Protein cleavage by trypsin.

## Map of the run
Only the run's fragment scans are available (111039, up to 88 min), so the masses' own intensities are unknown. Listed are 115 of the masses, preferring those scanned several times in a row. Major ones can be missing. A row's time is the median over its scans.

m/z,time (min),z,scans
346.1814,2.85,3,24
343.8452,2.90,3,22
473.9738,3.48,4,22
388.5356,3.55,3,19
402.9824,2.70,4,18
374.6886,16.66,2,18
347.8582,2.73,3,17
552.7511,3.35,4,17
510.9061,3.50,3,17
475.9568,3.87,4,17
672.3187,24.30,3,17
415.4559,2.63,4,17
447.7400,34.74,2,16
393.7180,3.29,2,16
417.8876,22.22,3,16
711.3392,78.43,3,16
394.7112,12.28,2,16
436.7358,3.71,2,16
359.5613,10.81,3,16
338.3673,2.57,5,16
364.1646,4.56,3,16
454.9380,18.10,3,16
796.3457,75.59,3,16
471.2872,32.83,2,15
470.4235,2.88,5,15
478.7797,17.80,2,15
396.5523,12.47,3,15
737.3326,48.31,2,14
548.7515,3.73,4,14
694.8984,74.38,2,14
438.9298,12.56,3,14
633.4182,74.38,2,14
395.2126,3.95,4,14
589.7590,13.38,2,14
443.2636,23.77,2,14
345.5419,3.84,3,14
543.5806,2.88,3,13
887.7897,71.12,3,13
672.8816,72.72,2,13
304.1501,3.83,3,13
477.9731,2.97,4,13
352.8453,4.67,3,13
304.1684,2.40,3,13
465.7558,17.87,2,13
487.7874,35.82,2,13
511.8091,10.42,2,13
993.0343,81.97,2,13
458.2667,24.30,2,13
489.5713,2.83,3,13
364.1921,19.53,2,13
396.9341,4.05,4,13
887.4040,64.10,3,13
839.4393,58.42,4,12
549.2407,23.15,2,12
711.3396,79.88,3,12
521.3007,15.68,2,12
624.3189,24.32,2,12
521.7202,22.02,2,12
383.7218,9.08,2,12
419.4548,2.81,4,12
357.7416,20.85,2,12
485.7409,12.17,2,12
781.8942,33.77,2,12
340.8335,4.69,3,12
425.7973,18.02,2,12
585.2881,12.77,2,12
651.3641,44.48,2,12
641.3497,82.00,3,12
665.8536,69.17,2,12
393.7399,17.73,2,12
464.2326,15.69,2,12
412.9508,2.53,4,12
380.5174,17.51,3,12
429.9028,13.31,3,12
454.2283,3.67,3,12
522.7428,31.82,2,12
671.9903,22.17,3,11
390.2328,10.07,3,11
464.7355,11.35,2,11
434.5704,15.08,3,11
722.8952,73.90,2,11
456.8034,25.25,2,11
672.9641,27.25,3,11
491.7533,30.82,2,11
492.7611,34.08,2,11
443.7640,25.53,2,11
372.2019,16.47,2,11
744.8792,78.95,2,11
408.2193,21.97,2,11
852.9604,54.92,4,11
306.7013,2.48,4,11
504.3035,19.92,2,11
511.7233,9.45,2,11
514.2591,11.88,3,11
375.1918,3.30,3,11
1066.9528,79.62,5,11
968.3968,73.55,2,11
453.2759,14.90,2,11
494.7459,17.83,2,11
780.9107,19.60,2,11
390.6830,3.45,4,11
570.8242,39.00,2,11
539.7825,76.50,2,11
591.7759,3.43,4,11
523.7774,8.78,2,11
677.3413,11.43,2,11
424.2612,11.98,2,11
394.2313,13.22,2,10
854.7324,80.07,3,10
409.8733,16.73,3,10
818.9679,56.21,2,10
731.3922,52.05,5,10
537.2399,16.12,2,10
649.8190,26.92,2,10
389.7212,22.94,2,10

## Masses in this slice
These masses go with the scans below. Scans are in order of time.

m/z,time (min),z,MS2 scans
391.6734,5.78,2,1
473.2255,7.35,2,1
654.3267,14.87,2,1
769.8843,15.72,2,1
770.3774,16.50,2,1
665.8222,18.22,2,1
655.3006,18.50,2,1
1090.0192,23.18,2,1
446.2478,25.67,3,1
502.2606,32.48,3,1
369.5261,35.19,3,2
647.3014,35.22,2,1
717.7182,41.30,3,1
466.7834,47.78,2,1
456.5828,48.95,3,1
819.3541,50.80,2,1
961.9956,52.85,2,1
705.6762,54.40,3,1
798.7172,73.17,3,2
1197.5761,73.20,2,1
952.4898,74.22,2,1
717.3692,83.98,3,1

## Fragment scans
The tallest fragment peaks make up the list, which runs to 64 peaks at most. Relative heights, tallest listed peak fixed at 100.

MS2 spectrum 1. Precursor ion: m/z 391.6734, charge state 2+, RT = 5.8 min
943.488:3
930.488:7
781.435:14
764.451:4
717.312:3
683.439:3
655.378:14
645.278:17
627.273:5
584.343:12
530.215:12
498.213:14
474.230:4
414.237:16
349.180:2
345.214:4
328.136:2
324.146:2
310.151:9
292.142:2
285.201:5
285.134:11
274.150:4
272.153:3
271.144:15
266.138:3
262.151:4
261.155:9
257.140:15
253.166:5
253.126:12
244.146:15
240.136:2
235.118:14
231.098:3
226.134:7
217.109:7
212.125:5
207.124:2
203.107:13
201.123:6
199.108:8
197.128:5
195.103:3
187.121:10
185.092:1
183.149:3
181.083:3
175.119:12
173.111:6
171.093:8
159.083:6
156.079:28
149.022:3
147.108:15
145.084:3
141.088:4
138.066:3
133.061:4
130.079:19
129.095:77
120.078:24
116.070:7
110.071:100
Interpreted peaks:
imm H 110.07
y1 156.08
imm F 120.08
y6 645.28
a2 257.14
y5 498.21
y2-H2O 235.12
y2 253.13
b5 530.22
b2 285.13
y3 310.15
b6 627.27
y1-H2O 138.07
b3-H2O 324.15
y3-H2O 292.14
Leading candidate: HFGMGPH (0.95)

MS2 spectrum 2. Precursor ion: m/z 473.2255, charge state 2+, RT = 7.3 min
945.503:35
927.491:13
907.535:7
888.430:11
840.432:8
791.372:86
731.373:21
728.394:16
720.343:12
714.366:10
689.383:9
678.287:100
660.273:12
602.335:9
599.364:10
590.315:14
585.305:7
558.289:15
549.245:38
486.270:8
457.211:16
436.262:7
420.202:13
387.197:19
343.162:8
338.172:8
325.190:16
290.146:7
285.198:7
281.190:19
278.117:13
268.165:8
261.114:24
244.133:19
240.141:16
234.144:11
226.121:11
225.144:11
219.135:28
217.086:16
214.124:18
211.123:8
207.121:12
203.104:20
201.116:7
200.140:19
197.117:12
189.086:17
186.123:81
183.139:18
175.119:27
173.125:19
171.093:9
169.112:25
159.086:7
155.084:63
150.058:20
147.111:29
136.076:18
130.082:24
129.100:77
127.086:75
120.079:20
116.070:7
Interpreted peaks:
y5 678.29
y6 791.37
a2 127.09
b2 155.08
y4 549.25
y1 175.12
y3 420.20
y5-H2O 660.27
y7 888.43
b3 268.17
Leading candidate: GPLEENMR (0.99)

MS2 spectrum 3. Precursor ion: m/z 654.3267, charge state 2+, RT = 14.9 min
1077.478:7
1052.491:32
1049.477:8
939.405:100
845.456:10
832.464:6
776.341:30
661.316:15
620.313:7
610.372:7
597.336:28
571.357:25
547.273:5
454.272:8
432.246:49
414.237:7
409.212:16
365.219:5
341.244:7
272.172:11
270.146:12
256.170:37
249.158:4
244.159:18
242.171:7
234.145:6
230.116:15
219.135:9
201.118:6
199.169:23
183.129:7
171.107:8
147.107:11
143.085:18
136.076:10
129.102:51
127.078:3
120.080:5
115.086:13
Interpreted peaks:
y8 939.41
y1-H2O 129.10
y4 432.25
y9 1052.49
y7 776.34
y6 661.32
a2 115.09
imm Y 136.08
y4-H2O 414.24
y2 234.15
y5 547.27
Leading candidate: AALIYDNDPTSK (0.99)

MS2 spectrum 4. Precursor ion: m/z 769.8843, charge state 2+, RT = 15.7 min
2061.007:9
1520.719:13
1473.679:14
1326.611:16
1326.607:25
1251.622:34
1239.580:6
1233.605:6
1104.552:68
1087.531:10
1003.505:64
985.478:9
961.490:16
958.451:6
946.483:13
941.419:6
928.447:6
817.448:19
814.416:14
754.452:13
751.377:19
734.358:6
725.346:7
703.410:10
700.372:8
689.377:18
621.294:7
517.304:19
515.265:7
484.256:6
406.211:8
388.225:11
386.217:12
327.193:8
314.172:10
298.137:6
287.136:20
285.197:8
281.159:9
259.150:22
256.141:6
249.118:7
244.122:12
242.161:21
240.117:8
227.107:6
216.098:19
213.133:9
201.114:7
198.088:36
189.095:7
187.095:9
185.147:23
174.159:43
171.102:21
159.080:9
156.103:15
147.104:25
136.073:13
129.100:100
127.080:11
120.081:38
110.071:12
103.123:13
Interpreted peaks:
imm F 120.08
y11 1326.61
y8 961.49
y7 814.42
imm Y 136.07
y3 386.22
y6 700.37
y4 515.27
b6 725.35
y10 1239.58
Leading candidate: LVSDYFNGKEPNR (0.90)
Probably mixed in: ASGAFTGENSVEQIK (2+, m/z 769.38): b3 216.10, b4 287.14, y7 817.45, y8 946.48, y9 1003.51, y10 1104.55, y11 1251.62

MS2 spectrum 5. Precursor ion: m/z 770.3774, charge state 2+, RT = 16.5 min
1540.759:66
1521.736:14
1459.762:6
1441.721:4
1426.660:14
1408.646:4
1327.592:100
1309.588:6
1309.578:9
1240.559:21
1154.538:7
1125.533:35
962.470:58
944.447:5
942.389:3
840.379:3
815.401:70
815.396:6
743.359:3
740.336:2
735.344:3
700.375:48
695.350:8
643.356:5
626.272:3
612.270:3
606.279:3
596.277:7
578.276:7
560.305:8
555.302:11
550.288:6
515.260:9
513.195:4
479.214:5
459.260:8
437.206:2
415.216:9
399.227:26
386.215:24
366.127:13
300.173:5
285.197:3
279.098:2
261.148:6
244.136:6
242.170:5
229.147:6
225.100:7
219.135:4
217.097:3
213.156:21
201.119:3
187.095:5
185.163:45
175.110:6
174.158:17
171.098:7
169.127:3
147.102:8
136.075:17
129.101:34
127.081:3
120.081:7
Against scan 4, the neutral mass is about 0.99 Da heavier. Shared peaks include that scan's y3, y4 and y6. Moved by the same mass: that scan's y7 to 815.40, y8 to 962.47, y10 to 1240.56, y11 to 1327.59.
Interpreted peaks:
y11 1327.59
y7 815.40
y8 962.47
y6 700.38
a2 185.16
y9 1125.53
y3 386.22
y10 1240.56
imm Y 136.08
y12 1426.66
int(SDY) 366.13
y4 515.26
b4 415.22
y11-H2O 1309.58
imm F 120.08
b10 1154.54
y5 643.36
y12-H2O 1408.65
int(SDYF) 513.20
b7 840.38
y10-NH3++ 612.27
int(DY) 279.10
Leading candidate: LVSDYFN(+0.98)GKEPNR (0.99)

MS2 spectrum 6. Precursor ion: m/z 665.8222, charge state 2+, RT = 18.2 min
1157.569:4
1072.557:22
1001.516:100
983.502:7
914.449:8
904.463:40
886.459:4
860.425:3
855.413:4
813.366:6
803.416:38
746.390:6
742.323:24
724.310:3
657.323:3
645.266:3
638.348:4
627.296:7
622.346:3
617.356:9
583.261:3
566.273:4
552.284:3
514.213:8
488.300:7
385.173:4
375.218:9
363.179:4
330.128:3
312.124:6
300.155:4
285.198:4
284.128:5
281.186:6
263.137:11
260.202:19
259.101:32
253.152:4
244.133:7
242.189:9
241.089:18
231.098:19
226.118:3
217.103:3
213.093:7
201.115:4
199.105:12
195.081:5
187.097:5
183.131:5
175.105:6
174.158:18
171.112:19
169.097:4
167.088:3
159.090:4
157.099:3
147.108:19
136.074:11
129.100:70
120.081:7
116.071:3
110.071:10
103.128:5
Interpreted peaks:
y9 1001.52
y8 904.46
y7 803.42
y10 1072.56
a2 231.10
y2 260.20
y3 375.22
y5 617.36
int(PTGEE) 514.21
y9-H2O 983.50
int(PTGEEI) 627.30
y4 488.30
b3-H2O 312.12
y6 746.39
int(PTGE) 385.17
y8-H2O 886.46
int(AP) 169.10
b3 330.13
Leading candidate: EEAPTGEEIDLK (0.99)

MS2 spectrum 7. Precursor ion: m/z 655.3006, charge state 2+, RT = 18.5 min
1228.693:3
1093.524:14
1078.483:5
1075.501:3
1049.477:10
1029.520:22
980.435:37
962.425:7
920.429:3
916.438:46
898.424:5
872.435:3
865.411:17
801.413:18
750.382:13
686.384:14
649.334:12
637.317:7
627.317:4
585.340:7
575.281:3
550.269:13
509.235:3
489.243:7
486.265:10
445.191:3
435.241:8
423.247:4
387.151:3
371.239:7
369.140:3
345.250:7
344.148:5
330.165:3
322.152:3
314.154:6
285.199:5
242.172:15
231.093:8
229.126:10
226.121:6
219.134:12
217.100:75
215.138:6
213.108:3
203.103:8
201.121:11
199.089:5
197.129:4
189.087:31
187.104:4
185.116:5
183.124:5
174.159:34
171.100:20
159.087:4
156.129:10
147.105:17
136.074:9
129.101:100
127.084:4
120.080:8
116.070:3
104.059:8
Interpreted peaks:
y8-CH4SO 916.44
y8 980.44
a2 189.09
y9-CH4SO 1029.52
y7-CH4SO 801.41
y7 865.41
y9 1093.52
y6-CH4SO 686.38
y4 550.27
y6 750.38
y5 649.33
y4-CH4SO 486.27
y3 435.24
y5-CH4SO 585.34
y3-CH4SO 371.24
y8-H2O 962.43
int(IDD) 344.15
y2 322.15
b4 445.19
b3 330.17
y9-H2O 1075.50
Leading candidate: SEIDDTVDIM(+15.99)R (0.99)

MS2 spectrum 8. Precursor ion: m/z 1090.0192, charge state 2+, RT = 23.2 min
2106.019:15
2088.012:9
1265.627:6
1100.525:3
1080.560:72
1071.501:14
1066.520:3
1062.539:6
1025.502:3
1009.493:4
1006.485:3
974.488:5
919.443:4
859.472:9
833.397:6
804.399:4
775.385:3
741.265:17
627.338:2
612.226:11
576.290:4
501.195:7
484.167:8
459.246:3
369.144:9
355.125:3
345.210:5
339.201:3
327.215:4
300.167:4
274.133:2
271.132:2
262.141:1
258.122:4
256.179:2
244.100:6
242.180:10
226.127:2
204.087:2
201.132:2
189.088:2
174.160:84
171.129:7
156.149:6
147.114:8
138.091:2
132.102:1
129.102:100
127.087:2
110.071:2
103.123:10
Interpreted peaks:
y1-H2O 129.10
y1 147.11
y7 804.40
y8 919.44
y5 576.29
b6 627.34
y2 262.14
Leading candidate: KNEAAINEIM(+15.99)EDLDTNVDK selected as M+1 (0.75); something unlisted (0.25)

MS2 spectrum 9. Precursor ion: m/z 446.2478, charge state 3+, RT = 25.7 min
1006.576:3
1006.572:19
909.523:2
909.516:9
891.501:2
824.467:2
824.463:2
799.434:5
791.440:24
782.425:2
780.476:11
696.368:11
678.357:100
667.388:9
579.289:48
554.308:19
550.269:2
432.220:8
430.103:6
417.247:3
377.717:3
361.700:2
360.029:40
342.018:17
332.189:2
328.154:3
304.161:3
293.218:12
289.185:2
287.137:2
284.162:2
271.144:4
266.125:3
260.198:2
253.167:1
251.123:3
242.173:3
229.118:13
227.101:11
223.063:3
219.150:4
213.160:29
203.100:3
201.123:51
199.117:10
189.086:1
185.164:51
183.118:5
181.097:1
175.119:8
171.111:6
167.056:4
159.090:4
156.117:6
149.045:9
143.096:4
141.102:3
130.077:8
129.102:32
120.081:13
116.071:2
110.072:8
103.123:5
Interpreted peaks:
a2 201.12
y1-H2O 129.10
y9 1006.57
y5 554.31
b2 229.12
y7 780.48
y8 909.52
y6 667.39
imm H 110.07
y4 417.25
b7 782.43
y3 289.19
y8-H2O 891.50
Leading candidate: DLTPELIHQAAK selected as M+1 (0.99)

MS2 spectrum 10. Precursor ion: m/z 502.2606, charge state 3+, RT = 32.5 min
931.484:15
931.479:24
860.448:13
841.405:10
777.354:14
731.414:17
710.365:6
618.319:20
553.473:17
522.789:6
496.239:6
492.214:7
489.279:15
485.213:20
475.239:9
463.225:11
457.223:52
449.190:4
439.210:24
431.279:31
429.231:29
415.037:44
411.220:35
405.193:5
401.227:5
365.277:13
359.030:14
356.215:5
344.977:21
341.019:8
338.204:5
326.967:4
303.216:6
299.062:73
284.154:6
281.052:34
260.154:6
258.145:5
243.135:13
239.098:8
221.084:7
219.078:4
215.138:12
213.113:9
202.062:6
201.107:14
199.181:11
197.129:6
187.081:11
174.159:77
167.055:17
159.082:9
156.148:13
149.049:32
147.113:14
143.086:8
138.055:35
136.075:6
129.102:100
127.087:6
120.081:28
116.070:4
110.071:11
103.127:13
Interpreted peaks:
y5 618.32
y6 731.41
y8 931.48
y4 489.28
y7 860.45
y9++ 522.79
y2 303.22
b2 219.08
Leading candidate: AM(+15.99)ELIAELEGEKR (0.90)

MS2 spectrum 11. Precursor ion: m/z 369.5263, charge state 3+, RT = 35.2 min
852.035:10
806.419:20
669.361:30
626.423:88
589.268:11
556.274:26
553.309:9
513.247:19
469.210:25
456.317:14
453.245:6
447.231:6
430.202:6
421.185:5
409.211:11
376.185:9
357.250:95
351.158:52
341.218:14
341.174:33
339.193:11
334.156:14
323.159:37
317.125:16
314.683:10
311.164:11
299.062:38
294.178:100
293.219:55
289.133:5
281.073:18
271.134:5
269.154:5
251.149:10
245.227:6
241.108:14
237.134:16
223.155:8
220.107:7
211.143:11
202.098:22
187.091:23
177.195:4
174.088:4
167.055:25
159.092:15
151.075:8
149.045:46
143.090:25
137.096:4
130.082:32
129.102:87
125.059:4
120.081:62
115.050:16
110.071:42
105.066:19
Interpreted peaks:
y2 294.18
y1-H2O 129.10
imm F 120.08
imm H 110.07
b6-NH3++ 341.17
y5 669.36
y4 556.27
y6 806.42
int(HLFD) 513.25
y3 409.21
int(LFD) 376.19
y7++ 453.25
b4-NH3 421.19
a2 174.09
Leading candidate: SNVHLFDFK (0.99)

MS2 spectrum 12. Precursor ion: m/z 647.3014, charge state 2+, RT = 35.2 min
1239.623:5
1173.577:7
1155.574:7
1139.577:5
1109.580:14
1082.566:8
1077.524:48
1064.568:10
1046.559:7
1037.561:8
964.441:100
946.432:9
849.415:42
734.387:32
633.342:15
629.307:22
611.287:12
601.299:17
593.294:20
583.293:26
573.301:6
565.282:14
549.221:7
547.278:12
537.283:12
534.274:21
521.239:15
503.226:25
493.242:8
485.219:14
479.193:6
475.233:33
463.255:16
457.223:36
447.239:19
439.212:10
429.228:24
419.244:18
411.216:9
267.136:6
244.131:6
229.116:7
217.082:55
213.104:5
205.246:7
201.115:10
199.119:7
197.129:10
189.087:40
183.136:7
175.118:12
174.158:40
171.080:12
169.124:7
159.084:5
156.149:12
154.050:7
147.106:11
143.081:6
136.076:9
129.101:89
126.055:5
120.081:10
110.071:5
Compared with scan 7, the neutral mass is about 16.00 Da lighter. Moved by the same mass: that scan's y3 to 419.24, y4 to 534.27, y5 to 633.34, y6 to 734.39, y7 to 849.42.
Interpreted peaks:
y8 964.44
b2 217.08
y9 1077.52
y7 849.42
a2 189.09
y6 734.39
y4 534.27
y3 419.24
y5 633.34
y1 175.12
y8-H2O 946.43
Leading candidate: SEIDDTVDIMR (0.99)

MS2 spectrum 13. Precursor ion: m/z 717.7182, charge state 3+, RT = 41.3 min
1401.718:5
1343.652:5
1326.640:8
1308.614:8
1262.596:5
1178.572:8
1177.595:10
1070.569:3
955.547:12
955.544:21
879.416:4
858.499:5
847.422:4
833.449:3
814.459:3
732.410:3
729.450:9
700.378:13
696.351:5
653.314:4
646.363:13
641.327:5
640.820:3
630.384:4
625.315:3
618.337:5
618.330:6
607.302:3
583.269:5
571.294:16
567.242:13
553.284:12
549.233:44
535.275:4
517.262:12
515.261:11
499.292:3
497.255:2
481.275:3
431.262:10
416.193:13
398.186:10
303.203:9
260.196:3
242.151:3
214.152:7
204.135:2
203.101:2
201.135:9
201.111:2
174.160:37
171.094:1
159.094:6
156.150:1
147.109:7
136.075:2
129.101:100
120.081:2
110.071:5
Interpreted peaks:
y1-H2O 129.10
y8 955.55
b11-H2O 1177.60
y6 729.45
b11-NH3 1178.57
a2 214.15
y7 858.50
b6-H2O 618.34
imm H 110.07
y12 1401.72
y5 630.38
y9 1070.57
b2 242.15
b8-NH3 833.45
b7-NH3 732.41
b5-H2O 481.28
y2 260.20
b5 499.29
Leading candidate: QLVSAHLTETDPEVEQIIK selected as M+1 (0.99)

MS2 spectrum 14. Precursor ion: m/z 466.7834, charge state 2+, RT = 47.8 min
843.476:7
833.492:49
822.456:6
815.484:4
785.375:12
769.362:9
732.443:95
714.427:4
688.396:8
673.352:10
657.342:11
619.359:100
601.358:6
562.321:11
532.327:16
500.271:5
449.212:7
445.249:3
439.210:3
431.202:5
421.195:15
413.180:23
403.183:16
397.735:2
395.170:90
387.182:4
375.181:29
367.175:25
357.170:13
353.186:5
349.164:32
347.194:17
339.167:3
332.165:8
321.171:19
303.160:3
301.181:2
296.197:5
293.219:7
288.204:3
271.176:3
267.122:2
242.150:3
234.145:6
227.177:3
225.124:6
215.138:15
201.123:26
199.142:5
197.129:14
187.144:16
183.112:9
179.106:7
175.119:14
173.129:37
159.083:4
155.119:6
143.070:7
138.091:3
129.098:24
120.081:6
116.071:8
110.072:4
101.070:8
Interpreted peaks:
y5 619.36
y6 732.44
y7 833.49
a2 173.13
b2 201.12
int(TI-CO) 187.14
y4 532.33
int(TI) 215.14
int(TI-H2O) 197.13
y1 175.12
b2-H2O 183.11
int(ISM) 332.17
b3-H2O 296.20
y7-H2O 815.48
y6-H2O 714.43
int(LL) 227.18
y2 288.20
y2-NH3 271.18
int(ISML) 445.25
y5-H2O++ 301.18
Leading candidate: VTISMLLR (0.50); VTLSMILR (0.50)
The I/L forms fit the peaks equally well.

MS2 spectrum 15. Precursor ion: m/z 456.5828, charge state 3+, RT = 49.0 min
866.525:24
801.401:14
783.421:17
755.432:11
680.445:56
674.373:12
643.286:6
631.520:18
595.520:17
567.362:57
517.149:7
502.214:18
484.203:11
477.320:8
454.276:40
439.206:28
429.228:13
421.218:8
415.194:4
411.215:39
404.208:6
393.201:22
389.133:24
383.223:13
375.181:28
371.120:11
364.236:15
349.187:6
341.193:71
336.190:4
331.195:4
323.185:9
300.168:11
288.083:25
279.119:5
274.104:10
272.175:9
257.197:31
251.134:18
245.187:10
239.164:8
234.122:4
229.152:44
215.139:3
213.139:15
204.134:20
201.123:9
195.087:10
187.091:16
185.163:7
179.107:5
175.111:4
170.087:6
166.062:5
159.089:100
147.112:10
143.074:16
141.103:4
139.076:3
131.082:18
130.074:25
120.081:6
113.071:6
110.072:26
Interpreted peaks:
imm W 159.09
y3 341.19
y5 567.36
y6 680.45
y4 454.28
imm H 110.07
int(GDD) 288.08
b4 389.13
y7 866.53
y2 204.13
b5 502.21
a2 131.08
int(IIH) 364.24
int(LW) 300.17
b5-H2O 484.20
b4-H2O 371.12
b3 274.10
int(HG) 195.09
y1 147.11
y3-H2O 323.19
int(LW-CO) 272.18
int(LIIH) 477.32
Leading candidate: TGDDLWLIIHGK (0.99)

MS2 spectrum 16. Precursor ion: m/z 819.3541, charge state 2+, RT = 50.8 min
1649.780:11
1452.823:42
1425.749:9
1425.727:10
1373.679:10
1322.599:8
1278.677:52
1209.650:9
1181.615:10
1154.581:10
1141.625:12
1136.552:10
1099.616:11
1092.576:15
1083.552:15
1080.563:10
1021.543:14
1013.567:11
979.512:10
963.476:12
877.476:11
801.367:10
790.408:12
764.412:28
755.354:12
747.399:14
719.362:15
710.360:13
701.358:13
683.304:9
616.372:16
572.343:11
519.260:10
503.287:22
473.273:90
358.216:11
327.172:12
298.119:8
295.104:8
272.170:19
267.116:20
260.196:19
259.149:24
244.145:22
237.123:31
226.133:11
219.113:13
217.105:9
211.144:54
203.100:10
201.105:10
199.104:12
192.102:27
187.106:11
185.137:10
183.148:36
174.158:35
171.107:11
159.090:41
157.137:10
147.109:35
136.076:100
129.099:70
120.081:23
Interpreted peaks:
y5 473.27
imm W 159.09
imm F 120.08
y9 963.48
y6 572.34
b2-H2O 298.12
y12 1322.60
Leading candidate: (+42.01)-SWDDEDFEVPSAAK (0.90)

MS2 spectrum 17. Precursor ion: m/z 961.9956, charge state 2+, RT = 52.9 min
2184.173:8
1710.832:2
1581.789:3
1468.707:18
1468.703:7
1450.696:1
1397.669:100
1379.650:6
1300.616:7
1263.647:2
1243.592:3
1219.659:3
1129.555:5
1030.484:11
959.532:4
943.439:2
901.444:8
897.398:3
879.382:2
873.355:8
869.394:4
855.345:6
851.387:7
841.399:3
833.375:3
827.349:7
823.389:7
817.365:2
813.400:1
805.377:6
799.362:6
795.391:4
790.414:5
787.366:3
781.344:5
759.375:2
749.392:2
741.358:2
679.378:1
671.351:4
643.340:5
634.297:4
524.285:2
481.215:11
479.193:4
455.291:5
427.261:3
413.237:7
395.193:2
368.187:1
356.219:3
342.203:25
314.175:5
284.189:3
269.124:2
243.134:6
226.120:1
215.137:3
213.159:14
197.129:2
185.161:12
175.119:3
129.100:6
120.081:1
Interpreted peaks:
y12 1397.67
b3 342.20
y13 1468.71
b2 213.16
y8 1030.48
y7 901.44
y11 1300.62
int(IE) 243.13
y12-H2O 1379.65
b4 455.29
y9 1129.56
y5 671.35
y10 1243.59
y14 1581.79
y1 175.12
int(IEI) 356.22
int(PGN) 269.12
y4 524.29
y15 1710.83
int(APG) 226.12
imm F 120.08
y13-H2O 1450.70
Leading candidate: VIEIAPGNVETEFSYVR (0.99)

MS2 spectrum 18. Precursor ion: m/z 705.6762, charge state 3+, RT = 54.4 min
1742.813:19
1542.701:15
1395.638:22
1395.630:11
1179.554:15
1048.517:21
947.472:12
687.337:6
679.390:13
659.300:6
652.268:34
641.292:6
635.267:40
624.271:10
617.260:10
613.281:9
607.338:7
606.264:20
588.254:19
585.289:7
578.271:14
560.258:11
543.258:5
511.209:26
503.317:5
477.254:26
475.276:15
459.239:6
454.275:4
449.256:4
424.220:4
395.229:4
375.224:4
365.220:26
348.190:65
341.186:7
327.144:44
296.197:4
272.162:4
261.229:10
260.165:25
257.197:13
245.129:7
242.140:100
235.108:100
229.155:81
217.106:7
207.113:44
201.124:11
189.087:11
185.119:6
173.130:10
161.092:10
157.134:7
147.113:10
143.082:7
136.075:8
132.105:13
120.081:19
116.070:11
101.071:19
Interpreted peaks:
y9 1048.52
imm F 120.08
y15 1742.81
y13 1542.70
y10 1179.55
y8 947.47
b2 189.09
y12 1395.63
a2 161.09
y1 147.11
y4 503.32
y3 375.22
Leading candidate: STAISLFSEMTDDDVKDIK (0.90)

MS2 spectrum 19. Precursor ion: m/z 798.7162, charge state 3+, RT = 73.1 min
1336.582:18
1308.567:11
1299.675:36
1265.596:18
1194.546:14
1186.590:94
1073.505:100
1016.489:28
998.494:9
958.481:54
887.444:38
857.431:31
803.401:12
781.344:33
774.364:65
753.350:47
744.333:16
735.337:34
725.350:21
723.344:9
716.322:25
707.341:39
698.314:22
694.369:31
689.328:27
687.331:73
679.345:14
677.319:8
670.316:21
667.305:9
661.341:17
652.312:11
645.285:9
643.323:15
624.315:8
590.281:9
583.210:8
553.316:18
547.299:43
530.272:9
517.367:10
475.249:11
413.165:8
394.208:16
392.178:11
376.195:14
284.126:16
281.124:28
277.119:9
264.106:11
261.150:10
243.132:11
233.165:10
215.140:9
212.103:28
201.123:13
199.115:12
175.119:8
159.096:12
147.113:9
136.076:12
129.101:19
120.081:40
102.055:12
Interpreted peaks:
y6 687.33
y7 774.36
imm F 120.08
y8 887.44
y9 1016.49
y6-NH3 670.32
y1-H2O 129.10
int(PDA) 284.13
b10 1194.55
b7 803.40
imm E 102.06
y4 475.25
a2 233.17
y9-H2O 998.49
y1 147.11
y5 590.28
int(PDAE) 413.17
Leading candidate: FLEGQDLFEDALEISPDAEQK (0.90)

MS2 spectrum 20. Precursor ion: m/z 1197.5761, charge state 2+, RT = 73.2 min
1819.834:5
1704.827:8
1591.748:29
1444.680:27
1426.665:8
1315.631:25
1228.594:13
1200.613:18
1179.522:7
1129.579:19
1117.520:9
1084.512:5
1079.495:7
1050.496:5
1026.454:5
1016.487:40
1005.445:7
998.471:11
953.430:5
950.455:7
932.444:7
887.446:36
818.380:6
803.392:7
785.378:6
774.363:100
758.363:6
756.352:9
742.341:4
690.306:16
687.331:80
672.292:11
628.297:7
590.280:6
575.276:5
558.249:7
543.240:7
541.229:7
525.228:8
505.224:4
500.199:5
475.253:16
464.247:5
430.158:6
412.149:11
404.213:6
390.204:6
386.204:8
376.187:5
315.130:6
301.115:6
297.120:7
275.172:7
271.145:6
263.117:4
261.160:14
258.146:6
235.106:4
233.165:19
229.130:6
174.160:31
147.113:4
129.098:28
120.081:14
Same neutral mass as scan 19, in a different charge state and at about the same time. Shared peaks include that scan's b7, y1, y4, y5, y6, y7, y8 and y9.
Interpreted peaks:
y7 774.36
y6 687.33
y9 1016.49
y8 887.45
y14 1591.75
y13 1444.68
y12 1315.63
y10 1129.58
a2 233.17
y11 1200.61
y4 475.25
b6 690.31
b2 261.16
imm F 120.08
y9-H2O 998.47
b6-H2O 672.29
y7-H2O 756.35
y15 1704.83
y13-H2O 1426.67
y3-H2O 386.20
b7 803.39
y2 275.17
b8 950.46
b5-NH3 558.25
b8-H2O 932.44
b9 1079.50
int(EGQ-H2O) 297.12
y2-NH3 258.15
y3 404.21
b7-H2O 785.38
b3 390.20
int(EGQD) 430.16
y5 590.28
int(EGQ) 315.13
int(GQD) 301.12
b5 575.28
y16 1819.83
int(DLF) 376.19
y1 147.11
Leading candidate: FLEGQDLFEDALEISPDAEQK (0.99)

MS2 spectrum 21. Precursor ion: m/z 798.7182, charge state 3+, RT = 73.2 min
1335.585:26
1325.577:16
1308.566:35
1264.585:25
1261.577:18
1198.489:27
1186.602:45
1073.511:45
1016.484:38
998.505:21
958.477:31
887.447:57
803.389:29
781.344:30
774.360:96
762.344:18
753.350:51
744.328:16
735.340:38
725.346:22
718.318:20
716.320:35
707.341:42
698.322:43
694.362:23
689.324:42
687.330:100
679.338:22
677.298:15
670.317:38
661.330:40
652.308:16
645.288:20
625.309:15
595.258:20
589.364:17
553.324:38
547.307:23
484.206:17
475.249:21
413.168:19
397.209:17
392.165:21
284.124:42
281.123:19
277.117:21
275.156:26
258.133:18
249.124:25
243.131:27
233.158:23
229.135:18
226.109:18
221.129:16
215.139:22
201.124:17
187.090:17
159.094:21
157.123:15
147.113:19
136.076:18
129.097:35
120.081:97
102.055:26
Same neutral mass as scan 20, at another charge and at about the same time. The peaks in common include scan 20's b7, y1, y4, y6, y7, y8 and y9.
Interpreted peaks:
y6 687.33
imm F 120.08
y7 774.36
y8 887.45
int(PDA) 284.12
y9 1016.48
b7 803.39
imm E 102.06
y4 475.25
int(PDAE) 413.17
y1 147.11
Leading candidate: FLEGQDLFEDALEISPDAEQK (0.90)

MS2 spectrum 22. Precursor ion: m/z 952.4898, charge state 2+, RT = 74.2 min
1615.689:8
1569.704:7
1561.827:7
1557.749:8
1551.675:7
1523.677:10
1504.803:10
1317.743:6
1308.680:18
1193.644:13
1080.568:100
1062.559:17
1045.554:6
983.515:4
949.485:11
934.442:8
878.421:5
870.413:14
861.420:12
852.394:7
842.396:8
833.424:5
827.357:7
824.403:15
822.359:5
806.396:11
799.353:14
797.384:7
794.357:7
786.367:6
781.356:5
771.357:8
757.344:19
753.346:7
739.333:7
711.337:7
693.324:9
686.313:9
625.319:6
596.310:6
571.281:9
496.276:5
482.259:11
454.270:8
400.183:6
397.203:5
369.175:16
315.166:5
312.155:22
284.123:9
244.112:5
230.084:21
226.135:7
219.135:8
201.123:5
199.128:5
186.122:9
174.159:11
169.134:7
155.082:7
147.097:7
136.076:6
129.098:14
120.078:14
Interpreted peaks:
y10 1080.57
int(PVD) 312.16
y7 757.34
y12 1308.68
y10-H2O 1062.56
int(GPVD) 369.18
b9 824.40
y11 1193.64
b9-H2O 806.40
y14 1504.80
y6 686.31
b8-H2O 693.32
y5 571.28
y2 219.14
y7-H2O 739.33
b8 711.34
y15 1561.83
int(GP) 155.08
b5 400.18
b7 596.31
b18-NH3++ 878.42
y2-H2O 201.12
y9 983.52
Leading candidate: DGGLGPVDIPLIADTNHSL (0.99)

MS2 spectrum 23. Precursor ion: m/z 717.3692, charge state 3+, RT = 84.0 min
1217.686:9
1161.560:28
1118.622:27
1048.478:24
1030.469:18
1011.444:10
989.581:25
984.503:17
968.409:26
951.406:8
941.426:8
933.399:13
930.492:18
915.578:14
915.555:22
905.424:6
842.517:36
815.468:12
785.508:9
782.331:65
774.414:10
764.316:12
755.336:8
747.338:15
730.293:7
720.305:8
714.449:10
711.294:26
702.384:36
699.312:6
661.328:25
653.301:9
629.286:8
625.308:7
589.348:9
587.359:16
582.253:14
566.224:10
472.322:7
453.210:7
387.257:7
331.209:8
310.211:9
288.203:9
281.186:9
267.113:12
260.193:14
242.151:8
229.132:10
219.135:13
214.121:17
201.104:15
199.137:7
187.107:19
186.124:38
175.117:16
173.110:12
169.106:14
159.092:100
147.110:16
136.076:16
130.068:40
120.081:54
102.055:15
Interpreted peaks:
imm W 159.09
imm F 120.08
a2 186.12
y12++ 702.38
y8 842.52
y10 1118.62
y9 989.58
b2 214.12
y1 147.11
imm E 102.06
b7 747.34
y2 260.19
b8 933.40
y6 714.45
y11 1217.69
b7-NH3 730.29
Leading candidate: NVAGFEEWVEFGANQLVIK (0.99)

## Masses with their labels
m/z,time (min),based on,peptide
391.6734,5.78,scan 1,HFGMGPH
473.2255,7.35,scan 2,GPLEENMR
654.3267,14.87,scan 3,AALIYDNDPTSK
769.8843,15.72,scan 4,LVSDYFNGKEPNR
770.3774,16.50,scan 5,LVSDYFN(+0.98)GKEPNR
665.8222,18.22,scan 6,EEAPTGEEIDLK
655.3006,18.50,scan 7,SEIDDTVDIM(+15.99)R
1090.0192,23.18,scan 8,KNEAAINEIM(+15.99)EDLDTNVDK selected as M+1 (uncertain)
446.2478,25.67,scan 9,DLTPELIHQAAK selected as M+1
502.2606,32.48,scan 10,AM(+15.99)ELIAELEGEKR
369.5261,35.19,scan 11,SNVHLFDFK
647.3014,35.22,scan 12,SEIDDTVDIMR
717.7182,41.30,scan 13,QLVSAHLTETDPEVEQIIK selected as M+1
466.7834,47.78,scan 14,VTISMLLR (I or L uncertain)
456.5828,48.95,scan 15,TGDDLWLIIHGK
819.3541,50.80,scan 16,(+42.01)-SWDDEDFEVPSAAK
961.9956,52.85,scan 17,VIEIAPGNVETEFSYVR
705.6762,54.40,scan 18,STAISLFSEMTDDDVKDIK
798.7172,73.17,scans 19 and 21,FLEGQDLFEDALEISPDAEQK
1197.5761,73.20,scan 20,FLEGQDLFEDALEISPDAEQK
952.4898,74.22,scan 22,DGGLGPVDIPLIADTNHSL
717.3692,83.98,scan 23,NVAGFEEWVEFGANQLVIK